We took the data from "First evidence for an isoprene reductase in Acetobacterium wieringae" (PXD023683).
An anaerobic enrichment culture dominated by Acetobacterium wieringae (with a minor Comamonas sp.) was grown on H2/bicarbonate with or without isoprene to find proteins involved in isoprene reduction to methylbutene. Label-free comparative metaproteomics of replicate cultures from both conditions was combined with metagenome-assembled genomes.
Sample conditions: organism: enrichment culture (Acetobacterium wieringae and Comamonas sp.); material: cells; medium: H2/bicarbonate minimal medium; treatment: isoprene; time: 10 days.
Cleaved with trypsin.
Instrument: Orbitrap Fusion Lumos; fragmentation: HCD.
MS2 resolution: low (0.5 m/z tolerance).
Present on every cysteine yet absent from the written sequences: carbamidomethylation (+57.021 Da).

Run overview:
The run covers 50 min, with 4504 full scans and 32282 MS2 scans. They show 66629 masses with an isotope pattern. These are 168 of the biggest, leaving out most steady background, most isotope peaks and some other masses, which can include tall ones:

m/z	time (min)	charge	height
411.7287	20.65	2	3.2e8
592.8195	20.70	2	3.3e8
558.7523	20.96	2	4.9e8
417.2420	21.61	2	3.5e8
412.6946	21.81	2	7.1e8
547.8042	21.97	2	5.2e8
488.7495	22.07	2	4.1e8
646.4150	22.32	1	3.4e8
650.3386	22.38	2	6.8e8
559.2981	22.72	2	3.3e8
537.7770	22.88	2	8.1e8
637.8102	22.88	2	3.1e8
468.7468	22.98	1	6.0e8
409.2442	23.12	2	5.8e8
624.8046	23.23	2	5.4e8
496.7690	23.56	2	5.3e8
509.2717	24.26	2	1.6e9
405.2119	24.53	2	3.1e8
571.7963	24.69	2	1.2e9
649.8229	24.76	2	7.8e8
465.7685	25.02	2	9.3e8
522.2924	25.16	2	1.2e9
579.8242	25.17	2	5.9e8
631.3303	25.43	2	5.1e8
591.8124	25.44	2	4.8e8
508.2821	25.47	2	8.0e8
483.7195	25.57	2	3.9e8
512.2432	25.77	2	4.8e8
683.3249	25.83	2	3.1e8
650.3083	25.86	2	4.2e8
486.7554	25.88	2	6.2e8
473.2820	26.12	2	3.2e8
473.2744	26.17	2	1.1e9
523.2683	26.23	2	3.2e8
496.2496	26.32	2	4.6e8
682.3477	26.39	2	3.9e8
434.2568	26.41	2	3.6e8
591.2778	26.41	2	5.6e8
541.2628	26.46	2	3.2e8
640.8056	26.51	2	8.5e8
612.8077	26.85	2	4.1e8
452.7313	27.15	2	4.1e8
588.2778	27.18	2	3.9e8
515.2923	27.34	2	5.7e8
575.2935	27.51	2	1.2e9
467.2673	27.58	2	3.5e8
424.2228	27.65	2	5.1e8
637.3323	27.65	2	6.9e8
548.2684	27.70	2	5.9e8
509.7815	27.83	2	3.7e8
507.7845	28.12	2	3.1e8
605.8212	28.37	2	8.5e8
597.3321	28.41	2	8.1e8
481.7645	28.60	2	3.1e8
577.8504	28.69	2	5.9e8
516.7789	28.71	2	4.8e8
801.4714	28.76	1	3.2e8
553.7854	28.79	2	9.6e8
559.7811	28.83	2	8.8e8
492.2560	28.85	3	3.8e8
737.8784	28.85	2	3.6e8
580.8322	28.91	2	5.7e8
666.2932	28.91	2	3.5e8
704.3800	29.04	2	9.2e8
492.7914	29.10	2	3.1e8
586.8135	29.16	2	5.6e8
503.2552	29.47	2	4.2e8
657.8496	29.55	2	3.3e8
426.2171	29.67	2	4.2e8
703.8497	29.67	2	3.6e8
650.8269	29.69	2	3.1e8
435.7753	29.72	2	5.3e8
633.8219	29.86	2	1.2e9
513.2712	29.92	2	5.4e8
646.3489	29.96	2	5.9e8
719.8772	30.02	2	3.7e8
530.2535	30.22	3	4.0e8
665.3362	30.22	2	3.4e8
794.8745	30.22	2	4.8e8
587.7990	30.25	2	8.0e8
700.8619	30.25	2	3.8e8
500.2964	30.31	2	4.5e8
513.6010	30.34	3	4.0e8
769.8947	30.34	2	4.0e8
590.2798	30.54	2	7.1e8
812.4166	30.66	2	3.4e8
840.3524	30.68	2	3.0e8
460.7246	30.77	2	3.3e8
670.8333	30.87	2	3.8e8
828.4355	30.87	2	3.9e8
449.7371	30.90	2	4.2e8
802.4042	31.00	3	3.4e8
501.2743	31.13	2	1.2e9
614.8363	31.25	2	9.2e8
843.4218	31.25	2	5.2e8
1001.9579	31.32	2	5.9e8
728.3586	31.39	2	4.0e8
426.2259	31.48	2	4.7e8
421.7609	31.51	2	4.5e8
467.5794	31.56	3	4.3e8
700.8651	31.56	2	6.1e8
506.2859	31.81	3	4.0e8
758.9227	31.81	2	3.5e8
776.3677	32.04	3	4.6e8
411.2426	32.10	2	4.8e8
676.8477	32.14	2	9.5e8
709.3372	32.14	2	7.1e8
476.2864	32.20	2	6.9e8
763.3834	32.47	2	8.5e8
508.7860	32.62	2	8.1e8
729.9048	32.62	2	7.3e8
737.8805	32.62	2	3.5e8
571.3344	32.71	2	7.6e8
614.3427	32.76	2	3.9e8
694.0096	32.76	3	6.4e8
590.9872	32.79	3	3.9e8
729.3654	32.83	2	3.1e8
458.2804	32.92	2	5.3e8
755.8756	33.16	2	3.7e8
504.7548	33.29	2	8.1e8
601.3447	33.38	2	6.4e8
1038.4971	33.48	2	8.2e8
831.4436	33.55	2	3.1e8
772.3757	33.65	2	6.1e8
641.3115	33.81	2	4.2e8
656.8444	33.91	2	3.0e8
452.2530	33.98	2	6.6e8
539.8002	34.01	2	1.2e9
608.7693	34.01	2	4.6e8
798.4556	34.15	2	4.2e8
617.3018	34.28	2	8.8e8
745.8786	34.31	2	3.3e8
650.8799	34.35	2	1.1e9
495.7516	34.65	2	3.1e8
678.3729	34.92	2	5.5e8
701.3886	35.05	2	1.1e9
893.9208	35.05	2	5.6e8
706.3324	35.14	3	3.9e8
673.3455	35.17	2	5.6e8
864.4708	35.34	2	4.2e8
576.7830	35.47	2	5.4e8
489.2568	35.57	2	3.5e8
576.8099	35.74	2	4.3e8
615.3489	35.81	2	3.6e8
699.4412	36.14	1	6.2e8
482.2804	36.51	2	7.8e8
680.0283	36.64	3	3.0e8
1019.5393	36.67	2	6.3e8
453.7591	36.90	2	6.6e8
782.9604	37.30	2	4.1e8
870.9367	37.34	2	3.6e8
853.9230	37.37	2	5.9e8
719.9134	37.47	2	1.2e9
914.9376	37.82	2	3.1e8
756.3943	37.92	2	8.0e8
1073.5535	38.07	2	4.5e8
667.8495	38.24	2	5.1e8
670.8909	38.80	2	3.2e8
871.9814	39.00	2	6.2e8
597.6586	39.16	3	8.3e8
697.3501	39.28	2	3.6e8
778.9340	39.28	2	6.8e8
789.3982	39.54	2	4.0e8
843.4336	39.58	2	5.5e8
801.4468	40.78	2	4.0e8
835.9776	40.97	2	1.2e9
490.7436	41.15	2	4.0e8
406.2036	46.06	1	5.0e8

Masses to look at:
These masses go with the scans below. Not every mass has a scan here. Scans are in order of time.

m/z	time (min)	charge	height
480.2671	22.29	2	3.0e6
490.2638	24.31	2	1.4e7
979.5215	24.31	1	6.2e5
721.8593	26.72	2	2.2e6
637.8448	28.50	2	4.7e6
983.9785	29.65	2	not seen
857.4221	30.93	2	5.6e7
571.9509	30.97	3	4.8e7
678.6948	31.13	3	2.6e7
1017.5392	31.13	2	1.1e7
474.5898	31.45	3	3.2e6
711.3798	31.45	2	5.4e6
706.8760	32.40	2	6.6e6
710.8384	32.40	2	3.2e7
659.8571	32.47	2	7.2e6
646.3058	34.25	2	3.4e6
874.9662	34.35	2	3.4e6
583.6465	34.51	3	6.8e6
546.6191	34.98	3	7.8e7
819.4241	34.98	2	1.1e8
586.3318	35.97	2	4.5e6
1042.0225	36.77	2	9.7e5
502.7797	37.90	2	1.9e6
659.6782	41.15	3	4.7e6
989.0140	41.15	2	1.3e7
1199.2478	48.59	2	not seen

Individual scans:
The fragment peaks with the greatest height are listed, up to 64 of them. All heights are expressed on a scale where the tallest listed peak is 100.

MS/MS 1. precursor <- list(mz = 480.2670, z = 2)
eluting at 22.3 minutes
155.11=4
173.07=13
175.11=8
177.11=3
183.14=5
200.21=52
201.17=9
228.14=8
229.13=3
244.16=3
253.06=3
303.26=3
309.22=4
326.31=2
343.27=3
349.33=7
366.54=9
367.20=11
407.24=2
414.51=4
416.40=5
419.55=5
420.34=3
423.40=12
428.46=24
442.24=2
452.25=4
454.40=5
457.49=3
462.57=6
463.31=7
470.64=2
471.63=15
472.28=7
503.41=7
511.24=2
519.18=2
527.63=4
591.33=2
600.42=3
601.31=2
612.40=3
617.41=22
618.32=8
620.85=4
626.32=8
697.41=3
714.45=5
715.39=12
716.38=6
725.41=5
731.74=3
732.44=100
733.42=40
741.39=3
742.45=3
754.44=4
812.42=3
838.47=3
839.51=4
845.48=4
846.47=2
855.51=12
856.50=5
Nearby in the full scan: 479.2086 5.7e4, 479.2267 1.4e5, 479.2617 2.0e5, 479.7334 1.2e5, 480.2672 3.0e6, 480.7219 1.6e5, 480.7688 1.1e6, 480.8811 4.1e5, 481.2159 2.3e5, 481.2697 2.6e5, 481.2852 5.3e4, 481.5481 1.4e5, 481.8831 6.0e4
Identified fragments: 175.11 (y(1)), 303.26 (y(2)), 416.40 (y(3)), 503.41 (y(4)), 617.41 (y(5)), 732.44 (y(6)), 845.48 (y(7)), 423.40 (y(7)^2+), 228.14 (b(2)), 343.27 (b(3)), 600.42 (y(5)-17), 714.45 (y(6)-18), 715.39 (y(6)-17), 200.21 (a(2)), 471.63 (precursor-18^2+), 618.32 (y(5) 13C), 716.38 (y(6)-17 13C), 733.42 (y(6) 13C), 846.47 (y(7) 13C)
Plausible peptides: {"NIDNSIKR": "99%"}

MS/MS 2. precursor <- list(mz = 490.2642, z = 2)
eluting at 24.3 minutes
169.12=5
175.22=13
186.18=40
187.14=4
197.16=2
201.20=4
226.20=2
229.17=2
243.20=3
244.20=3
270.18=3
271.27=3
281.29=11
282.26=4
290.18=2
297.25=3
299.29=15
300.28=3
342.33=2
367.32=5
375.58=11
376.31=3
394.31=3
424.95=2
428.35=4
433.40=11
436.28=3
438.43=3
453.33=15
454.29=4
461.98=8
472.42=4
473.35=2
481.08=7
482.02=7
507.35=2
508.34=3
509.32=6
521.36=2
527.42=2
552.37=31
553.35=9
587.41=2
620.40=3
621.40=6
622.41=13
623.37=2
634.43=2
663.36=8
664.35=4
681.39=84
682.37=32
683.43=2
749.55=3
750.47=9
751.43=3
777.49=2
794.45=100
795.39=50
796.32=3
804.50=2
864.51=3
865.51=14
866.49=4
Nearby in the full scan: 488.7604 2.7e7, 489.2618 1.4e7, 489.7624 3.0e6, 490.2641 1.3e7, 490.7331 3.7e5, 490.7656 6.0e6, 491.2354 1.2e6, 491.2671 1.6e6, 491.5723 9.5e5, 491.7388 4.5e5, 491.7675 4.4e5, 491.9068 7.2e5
Identified fragments: 175.22 (y(1)), 290.18 (y(2)), 453.33 (y(3)), 552.37 (y(4)), 681.39 (y(5)), 794.45 (y(6)), 461.98 (y(7)^2+), 186.18 (b(2)), 299.29 (b(3)), 428.35 (b(4)), 527.42 (b(5)), 436.28 (y(3)-17), 663.36 (y(5)-18), 169.12 (b(2)-17), 281.29 (b(3)-18), 509.32 (b(5)-18), 271.27 (a(3)), 454.29 (y(3) 13C), 553.35 (y(4) 13C), 682.37 (y(5) 13C), 795.39 (y(6) 13C)
Plausible peptides: {"GKIEVYDR": "99%"}

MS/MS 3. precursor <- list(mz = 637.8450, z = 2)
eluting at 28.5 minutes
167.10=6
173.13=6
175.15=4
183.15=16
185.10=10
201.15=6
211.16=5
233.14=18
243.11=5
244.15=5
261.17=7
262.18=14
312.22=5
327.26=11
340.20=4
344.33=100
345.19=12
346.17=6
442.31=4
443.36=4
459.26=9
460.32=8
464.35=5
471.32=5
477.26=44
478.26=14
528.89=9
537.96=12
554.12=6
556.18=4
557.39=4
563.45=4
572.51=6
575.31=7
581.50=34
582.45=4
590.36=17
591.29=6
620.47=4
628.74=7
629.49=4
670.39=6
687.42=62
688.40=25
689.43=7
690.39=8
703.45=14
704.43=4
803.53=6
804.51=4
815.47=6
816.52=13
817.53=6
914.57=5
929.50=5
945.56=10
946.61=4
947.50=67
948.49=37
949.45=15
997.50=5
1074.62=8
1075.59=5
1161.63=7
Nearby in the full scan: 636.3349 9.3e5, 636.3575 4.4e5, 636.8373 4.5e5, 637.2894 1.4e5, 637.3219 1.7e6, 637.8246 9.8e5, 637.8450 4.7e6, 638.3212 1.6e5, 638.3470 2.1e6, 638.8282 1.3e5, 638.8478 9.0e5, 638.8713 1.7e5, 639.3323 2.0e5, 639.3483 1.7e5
Identified fragments: 262.18 (y(2)), 460.32 (y(4)), 575.31 (y(5)), 703.45 (y(6)), 816.52 (y(7)), 945.56 (y(8)), 1074.62 (y(9)), 537.96 (y(9)^2+), 1161.63 (y(10)), 581.50 (y(10)^2+), 201.15 (b(2)), 459.26 (b(4)), 815.47 (b(7)), 914.57 (b(8)), 442.31 (y(4)-18), 557.39 (y(5)-18), 528.89 (y(9)-18^2+), 183.15 (b(2)-18), 312.22 (b(3)-18), 173.13 (a(2)), 704.43 (y(6) 13C), 817.53 (y(7) 13C), 946.61 (y(8) 13C), 1075.59 (y(9) 13C)
Plausible peptides: {"LSEEIKDVVDK": "99%"}

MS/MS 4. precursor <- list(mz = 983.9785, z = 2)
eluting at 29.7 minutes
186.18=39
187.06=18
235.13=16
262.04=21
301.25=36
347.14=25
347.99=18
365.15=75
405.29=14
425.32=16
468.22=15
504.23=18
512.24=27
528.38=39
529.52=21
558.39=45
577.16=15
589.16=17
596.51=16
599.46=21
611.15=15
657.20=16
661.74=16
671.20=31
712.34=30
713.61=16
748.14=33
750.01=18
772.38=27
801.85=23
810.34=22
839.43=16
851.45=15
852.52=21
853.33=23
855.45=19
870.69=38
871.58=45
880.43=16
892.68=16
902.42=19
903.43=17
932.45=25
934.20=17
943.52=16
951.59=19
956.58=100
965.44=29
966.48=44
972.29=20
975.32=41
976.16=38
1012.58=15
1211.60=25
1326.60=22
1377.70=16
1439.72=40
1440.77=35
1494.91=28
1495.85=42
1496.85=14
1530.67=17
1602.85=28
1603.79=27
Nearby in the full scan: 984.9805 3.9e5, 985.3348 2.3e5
Identified fragments: 262.04 (y(2)), 425.32 (y(3)), 512.24 (y(4)), 712.34 (y(6)), 1012.58 (y(9)), 1211.60 (y(11)), 1326.60 (y(12)), 1439.72 (y(13)), 1602.85 (y(14)), 801.85 (y(14)^2+), 870.69 (y(15)^2+), 365.15 (b(3)), 528.38 (b(4)), 810.34 (y(7)-17), 880.43 (y(8)-18), 347.14 (b(3)-18), 975.32 (precursor-18^2+), 1440.77 (y(13) 13C), 1603.79 (y(14) 13C)
Plausible peptides: {"NLHYLDKANADLSSYDK": "99%"}

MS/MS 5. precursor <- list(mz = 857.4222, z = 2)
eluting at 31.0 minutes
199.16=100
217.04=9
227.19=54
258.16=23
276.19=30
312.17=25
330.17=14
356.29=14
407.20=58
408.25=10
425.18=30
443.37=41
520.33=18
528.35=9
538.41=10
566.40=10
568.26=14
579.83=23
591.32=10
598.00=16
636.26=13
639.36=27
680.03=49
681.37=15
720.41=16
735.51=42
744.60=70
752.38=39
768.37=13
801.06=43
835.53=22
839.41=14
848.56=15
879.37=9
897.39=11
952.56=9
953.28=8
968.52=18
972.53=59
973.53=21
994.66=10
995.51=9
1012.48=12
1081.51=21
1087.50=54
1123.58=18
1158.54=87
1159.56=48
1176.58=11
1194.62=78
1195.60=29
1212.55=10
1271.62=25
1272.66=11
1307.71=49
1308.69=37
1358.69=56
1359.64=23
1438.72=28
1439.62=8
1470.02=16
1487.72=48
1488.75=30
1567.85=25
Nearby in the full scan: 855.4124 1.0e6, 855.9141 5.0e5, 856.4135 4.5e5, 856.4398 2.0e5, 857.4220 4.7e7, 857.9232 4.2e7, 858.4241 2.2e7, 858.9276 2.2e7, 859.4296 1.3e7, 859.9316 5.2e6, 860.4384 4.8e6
Identified fragments: 276.19 (y(2)), 407.20 (y(3)), 520.33 (y(4)), 591.32 (y(5)), 720.41 (y(6)), 835.53 (y(7)), 972.53 (y(8)), 1087.50 (y(9)), 1158.54 (y(10)), 579.83 (y(10)^2+), 1271.62 (y(11)), 636.26 (y(11)^2+), 1358.69 (y(12)), 680.03 (y(12)^2+), 1487.72 (y(13)), 744.60 (y(13)^2+), 801.06 (y(14)^2+), 227.19 (b(2)), 356.29 (b(3)), 443.37 (b(4)), 879.37 (b(8)), 994.66 (b(9)), 1123.58 (b(10)), 1194.62 (b(11)), 598.00 (b(11)^2+), 1307.71 (b(12)), 1438.72 (b(13)), 1567.85 (b(14)), 258.16 (y(2)-18), 425.18 (b(4)-18), 538.41 (b(5)-18), 1176.58 (b(11)-18), 199.16 (a(2)), 528.35 (a(5)), 848.56 (precursor-18^2+), 408.25 (y(3) 13C), 973.53 (y(8) 13C), 1159.56 (y(10) 13C), 1195.60 (b(11) 13C), 1272.66 (y(11) 13C), 1308.69 (b(12) 13C), 1359.64 (y(12) 13C), 1439.62 (b(13) 13C), 1488.75 (y(13) 13C)
Plausible peptides: {"LIESIADHDEAIMEK": "99%"}

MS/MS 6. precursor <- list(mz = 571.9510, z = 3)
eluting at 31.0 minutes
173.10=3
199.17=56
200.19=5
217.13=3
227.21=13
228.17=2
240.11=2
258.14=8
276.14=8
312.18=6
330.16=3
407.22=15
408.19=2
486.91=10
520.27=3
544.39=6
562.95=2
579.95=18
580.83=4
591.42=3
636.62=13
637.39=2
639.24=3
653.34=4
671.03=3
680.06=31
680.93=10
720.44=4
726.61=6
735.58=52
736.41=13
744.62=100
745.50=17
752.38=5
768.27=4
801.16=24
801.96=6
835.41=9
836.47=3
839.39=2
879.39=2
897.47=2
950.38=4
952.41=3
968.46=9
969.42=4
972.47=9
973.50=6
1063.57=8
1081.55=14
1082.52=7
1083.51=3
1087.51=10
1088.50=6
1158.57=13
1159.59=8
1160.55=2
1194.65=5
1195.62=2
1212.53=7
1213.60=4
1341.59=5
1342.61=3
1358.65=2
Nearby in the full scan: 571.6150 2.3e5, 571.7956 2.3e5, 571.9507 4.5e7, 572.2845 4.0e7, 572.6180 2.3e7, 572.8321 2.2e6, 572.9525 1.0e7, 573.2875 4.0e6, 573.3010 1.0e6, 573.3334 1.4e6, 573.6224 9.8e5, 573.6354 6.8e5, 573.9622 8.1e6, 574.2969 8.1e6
The same neutral mass as scan 5, in a different charge state and at about the same time. The peaks in common include scan 5's y(9), y(10), y(10)^2+, y(11)^2+, y(12), y(12)^2+, y(13)^2+ and y(14)^2+.
Identified fragments: 276.14 (y(2)), 407.22 (y(3)), 520.27 (y(4)), 591.42 (y(5)), 720.44 (y(6)), 835.41 (y(7)), 972.47 (y(8)), 486.91 (y(8)^2+), 1087.51 (y(9)), 544.39 (y(9)^2+), 1158.57 (y(10)), 579.95 (y(10)^2+), 636.62 (y(11)^2+), 1358.65 (y(12)), 680.06 (y(12)^2+), 744.62 (y(13)^2+), 801.16 (y(14)^2+), 227.21 (b(2)), 879.39 (b(8)), 1194.65 (b(11)), 258.14 (y(2)-18), 1341.59 (y(12)-17), 735.58 (y(13)-18^2+), 199.17 (a(2)), 408.19 (y(3) 13C), 836.47 (y(7) 13C), 973.50 (y(8) 13C), 1088.50 (y(9) 13C), 1159.59 (y(10) 13C), 1195.62 (b(11) 13C), 1342.61 (y(12)-17 13C)
Plausible peptides: {"LIESIADHDEAIMEK": "99%"}

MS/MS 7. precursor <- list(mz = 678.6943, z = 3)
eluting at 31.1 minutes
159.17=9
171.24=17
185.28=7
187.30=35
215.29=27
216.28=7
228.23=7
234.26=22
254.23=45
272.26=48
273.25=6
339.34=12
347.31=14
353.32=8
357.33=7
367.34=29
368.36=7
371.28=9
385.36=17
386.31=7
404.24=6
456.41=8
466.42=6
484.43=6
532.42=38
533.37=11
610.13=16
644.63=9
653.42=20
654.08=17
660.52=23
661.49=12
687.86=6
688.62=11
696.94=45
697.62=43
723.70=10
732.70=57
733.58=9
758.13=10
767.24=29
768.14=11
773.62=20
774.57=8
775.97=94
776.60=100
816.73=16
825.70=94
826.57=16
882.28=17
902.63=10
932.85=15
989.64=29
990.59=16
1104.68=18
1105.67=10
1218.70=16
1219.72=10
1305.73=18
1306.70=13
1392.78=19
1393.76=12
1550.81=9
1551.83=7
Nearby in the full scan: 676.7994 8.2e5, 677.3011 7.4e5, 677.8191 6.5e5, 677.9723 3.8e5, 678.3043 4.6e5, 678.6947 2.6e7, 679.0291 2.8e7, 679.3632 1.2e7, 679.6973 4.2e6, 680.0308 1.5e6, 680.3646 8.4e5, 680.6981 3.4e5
Identified fragments: 234.26 (y(2)), 347.31 (y(3)), 532.42 (y(5)), 660.52 (y(6)), 773.62 (y(7)), 902.63 (y(8)), 989.64 (y(9)), 1104.68 (y(10)), 1218.70 (y(11)), 610.13 (y(11)^2+), 1305.73 (y(12)), 653.42 (y(12)^2+), 1392.78 (y(13)), 696.94 (y(13)^2+), 732.70 (y(14)^2+), 1550.81 (y(15)), 775.97 (y(15)^2+), 825.70 (y(16)^2+), 882.28 (y(17)^2+), 932.85 (y(18)^2+), 171.24 (b(2)), 272.26 (b(3)), 385.36 (b(4)), 484.43 (b(5)), 644.63 (y(12)-18^2+), 723.70 (y(14)-18^2+), 254.23 (b(3)-18), 367.34 (b(4)-18), 466.42 (b(5)-18), 357.33 (a(4)), 456.41 (a(5)), 816.73 (y(16)-18^2+ or b(9)), 368.36 (b(4)-18 13C), 533.37 (y(5) 13C), 661.49 (y(6) 13C), 774.57 (y(7) 13C), 990.59 (y(9) 13C), 1105.67 (y(10) 13C), 1219.72 (y(11) 13C), 1306.70 (y(12) 13C), 1393.76 (y(13) 13C), 1551.83 (y(15) 13C)
Plausible peptides: {"GITLVSASSNDSELKGQLSK": "99%"}

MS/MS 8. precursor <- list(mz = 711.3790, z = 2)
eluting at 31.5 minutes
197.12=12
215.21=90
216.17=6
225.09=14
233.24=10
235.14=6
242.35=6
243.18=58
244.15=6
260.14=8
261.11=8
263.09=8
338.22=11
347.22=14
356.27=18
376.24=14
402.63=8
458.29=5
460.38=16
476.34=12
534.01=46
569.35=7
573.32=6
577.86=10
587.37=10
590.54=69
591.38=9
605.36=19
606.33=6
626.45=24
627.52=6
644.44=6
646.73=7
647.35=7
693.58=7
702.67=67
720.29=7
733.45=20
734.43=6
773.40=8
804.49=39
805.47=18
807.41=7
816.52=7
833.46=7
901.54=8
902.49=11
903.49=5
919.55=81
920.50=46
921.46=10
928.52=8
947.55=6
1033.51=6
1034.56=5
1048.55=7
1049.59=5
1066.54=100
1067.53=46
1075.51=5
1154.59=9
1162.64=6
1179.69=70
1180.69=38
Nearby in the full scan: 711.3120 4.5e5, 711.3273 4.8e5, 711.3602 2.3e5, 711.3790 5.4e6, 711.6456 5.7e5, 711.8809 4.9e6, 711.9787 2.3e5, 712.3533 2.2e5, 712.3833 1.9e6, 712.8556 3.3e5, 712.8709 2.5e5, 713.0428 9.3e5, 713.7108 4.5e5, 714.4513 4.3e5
Identified fragments: 260.14 (y(2)), 347.22 (y(3)), 476.34 (y(4)), 605.36 (y(5)), 733.45 (y(6)), 804.49 (y(7)), 919.55 (y(8)), 460.38 (y(8)^2+), 1066.54 (y(9)), 534.01 (y(9)^2+), 1179.69 (y(10)), 590.54 (y(10)^2+), 243.18 (b(2)), 356.27 (b(3)), 1075.51 (b(9)), 458.29 (y(4)-18), 587.37 (y(5)-18), 901.54 (y(8)-18), 902.49 (y(8)-17), 1048.55 (y(9)-18), 225.09 (b(2)-18), 338.22 (b(3)-18), 928.52 (b(8)-18), 215.21 (a(2)), 702.67 (precursor-18^2+), 606.33 (y(5) 13C), 734.43 (y(6) 13C), 805.47 (y(7) 13C), 903.49 (y(8)-17 13C), 920.50 (y(8) 13C), 1067.53 (y(9) 13C), 1180.69 (y(10) 13C)
Plausible peptides: {"EILFDAKEESLK": "99%"}

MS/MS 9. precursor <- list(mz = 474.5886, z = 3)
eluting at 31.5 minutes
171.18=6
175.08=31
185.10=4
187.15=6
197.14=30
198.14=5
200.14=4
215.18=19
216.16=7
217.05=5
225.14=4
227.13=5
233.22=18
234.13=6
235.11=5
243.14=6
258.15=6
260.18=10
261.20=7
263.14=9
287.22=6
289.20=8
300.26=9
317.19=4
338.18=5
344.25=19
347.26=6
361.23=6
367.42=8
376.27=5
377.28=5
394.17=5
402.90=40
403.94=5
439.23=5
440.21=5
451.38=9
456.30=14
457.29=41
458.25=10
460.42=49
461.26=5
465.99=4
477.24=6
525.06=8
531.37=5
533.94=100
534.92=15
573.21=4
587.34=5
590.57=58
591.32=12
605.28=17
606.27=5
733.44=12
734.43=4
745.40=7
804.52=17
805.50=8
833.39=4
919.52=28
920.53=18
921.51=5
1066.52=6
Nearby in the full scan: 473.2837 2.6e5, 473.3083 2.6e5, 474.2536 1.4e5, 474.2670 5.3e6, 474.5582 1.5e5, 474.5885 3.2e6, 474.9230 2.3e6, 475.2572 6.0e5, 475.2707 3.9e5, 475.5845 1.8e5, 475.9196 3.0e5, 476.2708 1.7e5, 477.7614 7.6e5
The same neutral mass as scan 8, in a different charge state and at about the same time. Recurring here: that scan's y(5), y(6), y(7), y(8), y(8)^2+, y(9), y(9)^2+ and y(10)^2+.
Identified fragments: 260.18 (y(2)), 347.26 (y(3)), 605.28 (y(5)), 733.44 (y(6)), 367.42 (y(6)^2+), 804.52 (y(7)), 402.90 (y(7)^2+), 919.52 (y(8)), 460.42 (y(8)^2+), 1066.52 (y(9)), 533.94 (y(9)^2+), 590.57 (y(10)^2+), 243.14 (b(2)), 587.34 (y(5)-18), 451.38 (y(8)-18^2+), 225.14 (b(2)-18), 338.18 (b(3)-18), 215.18 (a(2)), 606.27 (y(5) 13C), 734.43 (y(6) 13C), 805.50 (y(7) 13C), 920.53 (y(8) 13C)
Plausible peptides: {"EILFDAKEESLK": "99%"}

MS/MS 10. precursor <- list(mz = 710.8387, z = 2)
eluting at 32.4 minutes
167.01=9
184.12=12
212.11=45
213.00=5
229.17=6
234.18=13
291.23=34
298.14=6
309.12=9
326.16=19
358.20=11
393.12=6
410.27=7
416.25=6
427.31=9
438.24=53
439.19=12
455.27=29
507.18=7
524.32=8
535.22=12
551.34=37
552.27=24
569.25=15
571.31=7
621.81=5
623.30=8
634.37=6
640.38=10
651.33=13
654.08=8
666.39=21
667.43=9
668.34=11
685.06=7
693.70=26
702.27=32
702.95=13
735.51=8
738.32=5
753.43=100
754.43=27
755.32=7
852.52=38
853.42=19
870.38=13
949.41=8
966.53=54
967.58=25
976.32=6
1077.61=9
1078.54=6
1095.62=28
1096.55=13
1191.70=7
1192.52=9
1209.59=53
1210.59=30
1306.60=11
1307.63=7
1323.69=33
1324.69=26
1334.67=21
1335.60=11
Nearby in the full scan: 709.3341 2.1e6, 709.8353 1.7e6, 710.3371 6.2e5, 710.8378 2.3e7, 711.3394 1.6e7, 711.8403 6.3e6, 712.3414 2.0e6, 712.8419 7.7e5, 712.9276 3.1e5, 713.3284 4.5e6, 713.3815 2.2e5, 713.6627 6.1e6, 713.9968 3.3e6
Identified fragments: 234.18 (y(2)), 291.23 (y(3)), 438.24 (y(4)), 551.34 (y(5)), 666.39 (y(6)), 753.43 (y(7)), 852.52 (y(8)), 966.53 (y(9)), 1095.62 (y(10)), 1209.59 (y(11)), 1323.69 (y(12)), 212.11 (b(2)), 326.16 (b(3)), 455.27 (b(4)), 569.25 (b(5)), 668.34 (b(6)), 870.38 (b(8)), 735.51 (y(7)-18), 949.41 (y(9)-17), 1077.61 (y(10)-18), 1191.70 (y(11)-18), 1192.52 (y(11)-17), 1306.60 (y(12)-17), 309.12 (b(3)-17), 651.33 (b(6)-17), 738.32 (b(7)-17), 184.12 (a(2)), 298.14 (a(3)), 640.38 (a(6)), 702.27 (precursor-18^2+), 439.19 (y(4) 13C), 667.43 (y(6) 13C), 754.43 (y(7) 13C), 967.58 (y(9) 13C), 1096.55 (y(10) 13C), 1210.59 (y(11) 13C), 1307.63 (y(12)-17 13C), 1324.69 (y(12) 13C)
Plausible peptides: {"PNNENVSDLFGSK": "99%"}

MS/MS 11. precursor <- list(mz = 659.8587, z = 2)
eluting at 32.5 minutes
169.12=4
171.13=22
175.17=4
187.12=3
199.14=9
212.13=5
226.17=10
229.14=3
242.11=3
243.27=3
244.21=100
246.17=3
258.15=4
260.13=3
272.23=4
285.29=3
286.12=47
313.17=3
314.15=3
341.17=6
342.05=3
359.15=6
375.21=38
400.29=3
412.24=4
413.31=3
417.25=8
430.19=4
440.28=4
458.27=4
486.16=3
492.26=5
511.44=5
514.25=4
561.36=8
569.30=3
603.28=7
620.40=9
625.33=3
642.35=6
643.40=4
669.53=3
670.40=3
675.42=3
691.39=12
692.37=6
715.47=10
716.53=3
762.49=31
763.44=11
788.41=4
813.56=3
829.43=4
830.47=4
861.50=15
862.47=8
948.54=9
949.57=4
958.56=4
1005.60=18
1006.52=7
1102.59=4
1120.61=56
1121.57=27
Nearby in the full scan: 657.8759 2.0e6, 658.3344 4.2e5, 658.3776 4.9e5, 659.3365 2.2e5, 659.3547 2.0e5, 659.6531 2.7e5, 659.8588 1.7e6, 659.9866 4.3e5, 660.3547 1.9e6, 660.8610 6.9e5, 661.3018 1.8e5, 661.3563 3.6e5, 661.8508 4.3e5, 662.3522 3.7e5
Identified fragments: 175.17 (y(1)), 246.17 (y(2)), 492.26 (y(4)), 620.40 (y(5)), 691.39 (y(6)), 762.49 (y(7)), 861.50 (y(8)), 948.54 (y(9)), 1005.60 (y(10)), 1120.61 (y(11)), 199.14 (b(2)), 314.15 (b(3)), 458.27 (b(5)), 229.14 (y(2)-17), 603.28 (y(5)-17), 1102.59 (y(11)-18), 440.28 (b(5)-18), 171.13 (a(2)), 286.12 (a(3)), 430.19 (a(5)), 692.37 (y(6) 13C), 763.44 (y(7) 13C), 862.47 (y(8) 13C), 949.57 (y(9) 13C), 1006.52 (y(10) 13C), 1121.57 (y(11) 13C)
Plausible peptides: {"VVDGSVAAQFVAR": "99%"}

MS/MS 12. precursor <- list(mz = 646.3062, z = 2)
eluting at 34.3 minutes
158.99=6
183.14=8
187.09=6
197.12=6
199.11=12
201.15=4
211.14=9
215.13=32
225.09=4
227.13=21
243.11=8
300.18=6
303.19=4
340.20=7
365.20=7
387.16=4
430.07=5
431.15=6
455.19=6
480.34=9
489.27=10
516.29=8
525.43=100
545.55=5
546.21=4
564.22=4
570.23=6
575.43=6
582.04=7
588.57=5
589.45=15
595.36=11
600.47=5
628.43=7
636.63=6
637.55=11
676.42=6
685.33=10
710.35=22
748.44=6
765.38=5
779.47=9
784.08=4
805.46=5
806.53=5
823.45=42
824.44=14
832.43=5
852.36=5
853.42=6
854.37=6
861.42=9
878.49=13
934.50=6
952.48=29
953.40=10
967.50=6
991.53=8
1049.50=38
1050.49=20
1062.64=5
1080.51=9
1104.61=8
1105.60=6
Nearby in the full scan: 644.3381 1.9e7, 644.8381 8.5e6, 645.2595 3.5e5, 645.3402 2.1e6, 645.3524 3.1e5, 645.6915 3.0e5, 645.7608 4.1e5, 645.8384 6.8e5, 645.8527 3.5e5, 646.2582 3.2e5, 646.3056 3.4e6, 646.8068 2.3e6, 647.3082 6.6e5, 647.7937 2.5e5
Identified fragments: 365.20 (y(3)), 480.34 (y(4)), 595.36 (y(5)), 710.35 (y(6)), 823.45 (y(7)), 952.48 (y(8)), 1049.50 (y(9)), 525.43 (y(9)^2+), 243.11 (b(2)), 340.20 (b(3)), 201.15 (y(2)-17), 805.46 (y(7)-18), 934.50 (y(8)-18), 225.09 (b(2)-18), 215.13 (a(2)), 637.55 (precursor-18^2+), 824.44 (y(7) 13C), 953.40 (y(8) 13C), 1050.49 (y(9) 13C)
Plausible peptides: {"ELPELDDDFAK": "99%"}

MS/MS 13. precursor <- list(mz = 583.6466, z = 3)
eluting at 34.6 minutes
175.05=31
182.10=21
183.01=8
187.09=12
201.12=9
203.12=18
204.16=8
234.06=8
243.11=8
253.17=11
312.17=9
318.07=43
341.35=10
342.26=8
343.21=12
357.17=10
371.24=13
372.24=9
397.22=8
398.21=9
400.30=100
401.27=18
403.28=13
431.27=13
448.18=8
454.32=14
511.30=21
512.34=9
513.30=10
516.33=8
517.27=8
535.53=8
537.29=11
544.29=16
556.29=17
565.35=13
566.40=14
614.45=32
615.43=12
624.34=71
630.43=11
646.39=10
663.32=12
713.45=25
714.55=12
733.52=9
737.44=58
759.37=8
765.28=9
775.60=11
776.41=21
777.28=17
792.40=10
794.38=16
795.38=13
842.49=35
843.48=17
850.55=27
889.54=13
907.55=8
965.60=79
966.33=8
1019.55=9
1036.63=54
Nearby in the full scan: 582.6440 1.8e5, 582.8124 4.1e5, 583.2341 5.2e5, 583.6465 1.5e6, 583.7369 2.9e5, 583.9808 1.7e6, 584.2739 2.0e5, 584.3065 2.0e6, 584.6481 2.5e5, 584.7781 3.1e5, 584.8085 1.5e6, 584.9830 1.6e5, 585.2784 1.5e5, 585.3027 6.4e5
Identified fragments: 204.16 (y(2)), 400.30 (y(4)), 513.30 (y(5)), 614.45 (y(6)), 713.45 (y(7)), 357.17 (y(7)^2+), 842.49 (y(8)), 663.32 (b(5)), 794.38 (b(6)), 907.55 (b(7)), 454.32 (b(7)^2+), 1036.63 (b(8)), 737.44 (y(13)-18^2+), 517.27 (b(4)-18), 776.41 (b(6)-18), 401.27 (y(4) 13C), 615.43 (y(6) 13C), 714.55 (y(7) 13C), 843.48 (y(8) 13C)
Plausible peptides: {"EKNYQMLEVTIPVGK": "99%"}

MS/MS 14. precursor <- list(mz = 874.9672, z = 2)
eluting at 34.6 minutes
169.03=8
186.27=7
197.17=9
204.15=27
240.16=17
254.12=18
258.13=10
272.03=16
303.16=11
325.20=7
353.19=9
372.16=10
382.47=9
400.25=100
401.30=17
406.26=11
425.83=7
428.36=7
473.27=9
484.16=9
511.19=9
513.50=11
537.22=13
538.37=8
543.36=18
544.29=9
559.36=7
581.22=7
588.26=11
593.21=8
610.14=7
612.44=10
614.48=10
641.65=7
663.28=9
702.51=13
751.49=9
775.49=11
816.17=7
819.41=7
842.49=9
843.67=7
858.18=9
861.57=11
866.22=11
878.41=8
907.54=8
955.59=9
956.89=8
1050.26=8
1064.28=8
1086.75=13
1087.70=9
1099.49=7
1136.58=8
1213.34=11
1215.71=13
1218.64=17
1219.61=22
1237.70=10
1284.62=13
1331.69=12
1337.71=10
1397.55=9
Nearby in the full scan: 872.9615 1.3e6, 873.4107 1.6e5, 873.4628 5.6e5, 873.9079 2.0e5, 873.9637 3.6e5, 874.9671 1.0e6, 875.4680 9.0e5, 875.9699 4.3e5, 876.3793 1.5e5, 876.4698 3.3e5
The same neutral mass as scan 13, at another charge and at about the same time. Recurring here: that scan's b(5), b(7), y(2), y(4), y(5), y(6) and y(8).
Identified fragments: 204.15 (y(2)), 303.16 (y(3)), 400.25 (y(4)), 513.50 (y(5)), 614.48 (y(6)), 842.49 (y(8)), 955.59 (y(9)), 1086.75 (y(10)), 258.13 (b(2)), 372.16 (b(3)), 663.28 (b(5)), 907.54 (b(7)), 186.27 (y(2)-18), 240.16 (b(2)-18), 1218.64 (b(10)-18), 1219.61 (b(10)-17), 1331.69 (b(11)-18), 866.22 (precursor-18^2+), 401.30 (y(4) 13C), 1087.70 (y(10) 13C)
Plausible peptides: {"EKNYQMLEVTIPVGK": "99%"}

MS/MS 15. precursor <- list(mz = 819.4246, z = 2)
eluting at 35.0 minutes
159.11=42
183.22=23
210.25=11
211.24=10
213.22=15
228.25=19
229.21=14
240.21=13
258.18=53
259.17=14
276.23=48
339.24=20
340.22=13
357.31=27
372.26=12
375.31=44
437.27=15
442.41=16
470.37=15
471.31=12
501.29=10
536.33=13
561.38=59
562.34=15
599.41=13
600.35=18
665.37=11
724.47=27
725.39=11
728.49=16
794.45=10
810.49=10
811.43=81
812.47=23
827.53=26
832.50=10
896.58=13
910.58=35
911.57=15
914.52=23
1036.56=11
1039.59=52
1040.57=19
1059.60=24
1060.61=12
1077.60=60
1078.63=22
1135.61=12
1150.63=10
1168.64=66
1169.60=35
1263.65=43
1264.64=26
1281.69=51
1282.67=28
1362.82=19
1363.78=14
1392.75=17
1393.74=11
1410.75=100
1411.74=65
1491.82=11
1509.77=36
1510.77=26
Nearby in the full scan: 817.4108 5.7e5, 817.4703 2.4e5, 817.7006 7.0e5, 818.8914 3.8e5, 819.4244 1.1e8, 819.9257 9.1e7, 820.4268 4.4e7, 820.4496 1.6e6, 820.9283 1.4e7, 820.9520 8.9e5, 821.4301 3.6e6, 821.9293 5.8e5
Identified fragments: 276.23 (y(2)), 375.31 (y(3)), 561.38 (y(4)), 724.47 (y(5)), 811.43 (y(6)), 910.58 (y(7)), 1039.59 (y(8)), 1168.64 (y(9)), 1281.69 (y(10)), 1410.75 (y(11)), 1509.77 (y(12)), 228.25 (b(2)), 357.31 (b(3)), 470.37 (b(4)), 599.41 (b(5)), 728.49 (b(6)), 827.53 (b(7)), 914.52 (b(8)), 1077.60 (b(9)), 1263.65 (b(10)), 1362.82 (b(11)), 1491.82 (b(12)), 258.18 (y(2)-18), 794.45 (y(6)-17), 1150.63 (y(9)-18), 1392.75 (y(11)-18), 210.25 (b(2)-18), 339.24 (b(3)-18), 896.58 (b(8)-18), 1059.60 (b(9)-18), 442.41 (a(4)), 159.11 (W immonium), 562.34 (y(4) 13C), 725.39 (y(5) 13C), 812.47 (y(6) 13C), 911.57 (y(7) 13C), 1040.57 (y(8) 13C), 1078.63 (b(9) 13C), 1169.60 (y(9) 13C), 1282.67 (y(10) 13C), 1363.78 (b(11) 13C), 1411.74 (y(11) 13C), 1510.77 (y(12) 13C)
Plausible peptides: {"KVELEEVSYWVEK": "99%"}

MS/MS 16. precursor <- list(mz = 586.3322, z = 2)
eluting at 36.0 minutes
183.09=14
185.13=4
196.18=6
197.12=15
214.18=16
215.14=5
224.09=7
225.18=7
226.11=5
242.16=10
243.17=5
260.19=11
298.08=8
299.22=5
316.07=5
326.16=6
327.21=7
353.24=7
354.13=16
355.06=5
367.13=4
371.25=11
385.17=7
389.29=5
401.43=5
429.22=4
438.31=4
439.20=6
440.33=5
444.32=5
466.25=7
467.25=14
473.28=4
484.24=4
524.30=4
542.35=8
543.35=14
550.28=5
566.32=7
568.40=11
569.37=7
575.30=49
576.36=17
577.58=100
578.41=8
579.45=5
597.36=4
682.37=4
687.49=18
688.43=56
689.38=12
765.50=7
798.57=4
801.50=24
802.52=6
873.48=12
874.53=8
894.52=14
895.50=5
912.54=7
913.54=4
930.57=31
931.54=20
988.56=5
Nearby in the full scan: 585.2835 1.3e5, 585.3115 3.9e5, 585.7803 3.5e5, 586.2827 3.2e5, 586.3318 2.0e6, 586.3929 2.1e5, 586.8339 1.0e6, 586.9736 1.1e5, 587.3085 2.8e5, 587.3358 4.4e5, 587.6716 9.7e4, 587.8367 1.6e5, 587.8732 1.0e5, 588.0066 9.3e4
Identified fragments: 260.19 (y(2)), 389.29 (y(3)), 575.30 (y(5)), 688.43 (y(6)), 801.50 (y(7)), 930.57 (y(8)), 242.16 (b(2)), 371.25 (b(3)), 484.24 (b(4)), 597.36 (b(5)), 224.09 (b(2)-18), 225.18 (b(2)-17), 353.24 (b(3)-18), 354.13 (b(3)-17), 466.25 (b(4)-18), 467.25 (b(4)-17), 765.50 (b(7)-18), 894.52 (b(8)-18), 214.18 (a(2)), 577.58 (precursor-18^2+), 355.06 (b(3)-17 13C), 576.36 (y(5) 13C), 689.38 (y(6) 13C), 802.52 (y(7) 13C), 931.54 (y(8) 13C)
Plausible peptides: {"QLEILGEELK": "99%"}

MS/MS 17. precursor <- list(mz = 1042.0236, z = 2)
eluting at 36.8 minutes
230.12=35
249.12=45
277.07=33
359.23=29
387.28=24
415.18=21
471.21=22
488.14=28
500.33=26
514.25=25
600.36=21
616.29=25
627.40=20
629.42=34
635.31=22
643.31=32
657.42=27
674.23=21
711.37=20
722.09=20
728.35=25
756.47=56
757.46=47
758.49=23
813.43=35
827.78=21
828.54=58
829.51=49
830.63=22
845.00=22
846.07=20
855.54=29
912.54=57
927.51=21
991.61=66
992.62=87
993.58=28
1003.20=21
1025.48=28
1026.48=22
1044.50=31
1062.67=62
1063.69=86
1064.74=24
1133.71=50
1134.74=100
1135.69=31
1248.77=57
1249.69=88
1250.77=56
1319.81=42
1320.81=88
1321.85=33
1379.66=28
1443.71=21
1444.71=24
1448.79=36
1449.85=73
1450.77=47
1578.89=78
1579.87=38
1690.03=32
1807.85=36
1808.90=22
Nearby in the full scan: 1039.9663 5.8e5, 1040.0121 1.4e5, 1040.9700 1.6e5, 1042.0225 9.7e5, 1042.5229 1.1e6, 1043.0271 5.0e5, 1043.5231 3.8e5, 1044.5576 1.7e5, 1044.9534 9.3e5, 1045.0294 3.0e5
Identified fragments: 387.28 (y(3)), 500.33 (y(4)), 629.42 (y(5)), 828.54 (y(7)), 991.61 (y(8)), 1062.67 (y(9)), 1133.71 (y(10)), 1248.77 (y(11)), 1319.81 (y(12)), 1448.79 (y(13)), 277.07 (b(2)), 635.31 (b(5)), 249.12 (a(2))
Plausible peptides: {"YITQEEADAAYAQELVIR": "99%"}

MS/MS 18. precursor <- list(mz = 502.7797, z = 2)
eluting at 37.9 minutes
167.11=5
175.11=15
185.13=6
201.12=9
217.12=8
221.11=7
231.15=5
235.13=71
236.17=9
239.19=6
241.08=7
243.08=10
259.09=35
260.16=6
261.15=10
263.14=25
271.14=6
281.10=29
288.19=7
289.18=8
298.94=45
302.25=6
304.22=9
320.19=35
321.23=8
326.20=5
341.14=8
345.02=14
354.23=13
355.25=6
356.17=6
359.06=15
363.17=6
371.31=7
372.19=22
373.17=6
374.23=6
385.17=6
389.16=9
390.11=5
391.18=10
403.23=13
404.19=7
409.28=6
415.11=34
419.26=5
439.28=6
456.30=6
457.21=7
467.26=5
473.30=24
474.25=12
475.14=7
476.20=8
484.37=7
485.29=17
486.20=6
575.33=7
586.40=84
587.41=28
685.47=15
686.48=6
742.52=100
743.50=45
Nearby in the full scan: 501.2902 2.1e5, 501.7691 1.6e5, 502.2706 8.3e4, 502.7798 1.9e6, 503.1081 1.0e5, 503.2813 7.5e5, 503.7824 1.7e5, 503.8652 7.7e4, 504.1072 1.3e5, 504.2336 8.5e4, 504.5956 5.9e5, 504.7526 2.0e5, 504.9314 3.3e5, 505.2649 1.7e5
Identified fragments: 175.11 (y(1)), 288.19 (y(2)), 473.30 (y(4)), 586.40 (y(5)), 685.47 (y(6)), 742.52 (y(7)), 263.14 (b(2)), 320.19 (b(3)), 419.26 (b(4)), 456.30 (y(4)-17), 235.13 (a(2)), 391.18 (a(4)), 587.41 (y(5) 13C), 686.48 (y(6) 13C), 743.50 (y(7) 13C)
Plausible peptides: {"DFGVLNALR": "99%"}

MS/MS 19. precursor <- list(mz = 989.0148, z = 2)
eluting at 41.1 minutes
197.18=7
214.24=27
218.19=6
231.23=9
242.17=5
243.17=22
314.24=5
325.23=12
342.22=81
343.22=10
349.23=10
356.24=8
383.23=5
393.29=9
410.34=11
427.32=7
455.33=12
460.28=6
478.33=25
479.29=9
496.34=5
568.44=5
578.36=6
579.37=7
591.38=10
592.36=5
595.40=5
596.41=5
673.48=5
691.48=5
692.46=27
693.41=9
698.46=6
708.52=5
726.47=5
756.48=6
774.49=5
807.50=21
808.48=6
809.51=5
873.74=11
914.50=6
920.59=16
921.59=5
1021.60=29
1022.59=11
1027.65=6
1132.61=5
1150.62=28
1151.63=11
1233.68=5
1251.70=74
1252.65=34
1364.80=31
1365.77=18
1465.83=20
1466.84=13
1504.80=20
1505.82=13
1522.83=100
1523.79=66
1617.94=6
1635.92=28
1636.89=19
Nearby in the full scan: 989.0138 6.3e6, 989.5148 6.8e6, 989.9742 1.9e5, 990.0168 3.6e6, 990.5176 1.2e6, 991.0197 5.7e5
Identified fragments: 218.19 (y(2)), 349.23 (y(3)), 478.33 (y(4)), 591.38 (y(5)), 692.46 (y(6)), 807.50 (y(7)), 920.59 (y(8)), 1021.60 (y(9)), 1150.62 (y(10)), 1251.70 (y(11)), 1364.80 (y(12)), 1465.83 (y(13)), 1522.83 (y(14)), 1635.92 (y(15)), 214.24 (b(2)), 342.22 (b(3)), 455.33 (b(4)), 726.47 (b(7)), 460.28 (y(4)-18), 1132.61 (y(10)-18), 1233.68 (y(11)-18), 1504.80 (y(14)-18), 1617.94 (y(15)-18), 873.74 (y(16)-18^2+), 197.18 (b(2)-17), 325.23 (b(3)-17), 595.40 (b(6)-18), 708.52 (b(7)-18), 314.24 (a(3)), 427.32 (a(4)), 698.46 (a(7)), 479.29 (y(4) 13C), 592.36 (y(5) 13C), 693.41 (y(6) 13C), 808.48 (y(7) 13C), 921.59 (y(8) 13C), 1022.59 (y(9) 13C), 1151.63 (y(10) 13C), 1252.65 (y(11) 13C), 1365.77 (y(12) 13C), 1466.84 (y(13) 13C), 1523.79 (y(14) 13C), 1636.89 (y(15) 13C)
Plausible peptides: {"VNQIGTLTETLDTIEMAK": "99%"}

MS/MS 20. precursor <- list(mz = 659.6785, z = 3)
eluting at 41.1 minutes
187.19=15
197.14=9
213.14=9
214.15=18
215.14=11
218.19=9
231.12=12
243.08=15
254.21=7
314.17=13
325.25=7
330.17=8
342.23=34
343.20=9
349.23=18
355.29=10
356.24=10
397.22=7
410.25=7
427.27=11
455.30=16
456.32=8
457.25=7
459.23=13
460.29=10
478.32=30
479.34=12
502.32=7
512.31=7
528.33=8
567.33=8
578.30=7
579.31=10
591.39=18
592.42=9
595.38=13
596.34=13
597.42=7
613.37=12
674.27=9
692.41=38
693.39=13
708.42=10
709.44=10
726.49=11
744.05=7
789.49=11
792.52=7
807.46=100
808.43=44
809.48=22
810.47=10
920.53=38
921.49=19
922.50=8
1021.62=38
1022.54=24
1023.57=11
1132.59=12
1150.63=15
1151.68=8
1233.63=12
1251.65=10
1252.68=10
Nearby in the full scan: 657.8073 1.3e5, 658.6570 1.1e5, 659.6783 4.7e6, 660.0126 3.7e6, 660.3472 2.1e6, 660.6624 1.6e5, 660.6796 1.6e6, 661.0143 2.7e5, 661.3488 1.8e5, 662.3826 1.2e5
Same neutral mass as scan 19, at another charge and at about the same time. Shared peaks include that scan's y(4), y(5), y(6), y(7), y(8), y(9), y(10) and y(11).
Identified fragments: 218.19 (y(2)), 349.23 (y(3)), 478.32 (y(4)), 591.39 (y(5)), 692.41 (y(6)), 807.46 (y(7)), 920.53 (y(8)), 1021.62 (y(9)), 1150.63 (y(10)), 1251.65 (y(11)), 214.15 (b(2)), 342.23 (b(3)), 455.30 (b(4)), 512.31 (b(5)), 613.37 (b(6)), 726.49 (b(7)), 789.49 (y(7)-18), 502.32 (y(9)-18^2+), 1132.59 (y(10)-18), 1233.63 (y(11)-18), 197.14 (b(2)-17), 325.25 (b(3)-17), 595.38 (b(6)-18), 708.42 (b(7)-18), 314.17 (a(3)), 427.27 (a(4)), 479.34 (y(4) 13C), 592.42 (y(5) 13C), 693.39 (y(6) 13C), 808.43 (y(7) 13C), 921.49 (y(8) 13C), 1022.54 (y(9) 13C), 1151.68 (y(10) 13C)
Plausible peptides: {"VNQIGTLTETLDTIEMAK": "99%"}

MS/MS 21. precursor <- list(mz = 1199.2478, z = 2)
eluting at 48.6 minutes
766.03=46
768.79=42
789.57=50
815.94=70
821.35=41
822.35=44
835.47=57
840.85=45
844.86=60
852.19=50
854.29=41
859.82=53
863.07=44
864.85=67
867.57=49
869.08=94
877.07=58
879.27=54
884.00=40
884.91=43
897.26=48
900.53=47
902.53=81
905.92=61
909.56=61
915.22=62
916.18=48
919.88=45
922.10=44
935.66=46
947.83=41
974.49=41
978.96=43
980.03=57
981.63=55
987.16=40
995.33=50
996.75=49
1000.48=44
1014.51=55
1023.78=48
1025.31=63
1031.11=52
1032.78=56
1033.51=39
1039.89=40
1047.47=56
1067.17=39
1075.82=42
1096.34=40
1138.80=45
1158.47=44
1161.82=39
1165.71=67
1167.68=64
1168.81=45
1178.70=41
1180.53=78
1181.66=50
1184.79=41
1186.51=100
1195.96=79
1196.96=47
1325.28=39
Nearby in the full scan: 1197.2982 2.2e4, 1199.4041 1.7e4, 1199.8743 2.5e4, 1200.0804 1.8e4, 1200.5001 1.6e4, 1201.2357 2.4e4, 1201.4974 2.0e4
Identified fragments: -
Plausible peptides: no peptide assigned

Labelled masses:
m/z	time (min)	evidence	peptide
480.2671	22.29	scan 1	NIDNSIKR
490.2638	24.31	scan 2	GKIEVYDR
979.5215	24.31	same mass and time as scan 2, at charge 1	GKIEVYDR
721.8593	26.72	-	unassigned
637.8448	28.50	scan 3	LSEEIKDVVDK
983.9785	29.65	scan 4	NLHYLDKANADLSSYDK
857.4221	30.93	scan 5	LIESIADHDEAIMEK
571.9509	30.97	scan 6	LIESIADHDEAIMEK
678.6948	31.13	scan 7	GITLVSASSNDSELKGQLSK
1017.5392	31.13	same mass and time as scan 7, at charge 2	GITLVSASSNDSELKGQLSK
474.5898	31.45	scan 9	EILFDAKEESLK
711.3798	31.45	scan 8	EILFDAKEESLK
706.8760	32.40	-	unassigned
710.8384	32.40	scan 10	PNNENVSDLFGSK
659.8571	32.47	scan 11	VVDGSVAAQFVAR
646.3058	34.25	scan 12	ELPELDDDFAK
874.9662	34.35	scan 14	EKNYQMLEVTIPVGK
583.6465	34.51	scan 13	EKNYQMLEVTIPVGK
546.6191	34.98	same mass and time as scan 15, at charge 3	KVELEEVSYWVEK
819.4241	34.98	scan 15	KVELEEVSYWVEK
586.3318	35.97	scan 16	QLEILGEELK
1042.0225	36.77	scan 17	YITQEEADAAYAQELVIR
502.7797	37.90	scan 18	DFGVLNALR
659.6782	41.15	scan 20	VNQIGTLTETLDTIEMAK
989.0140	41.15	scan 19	VNQIGTLTETLDTIEMAK
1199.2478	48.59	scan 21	unassigned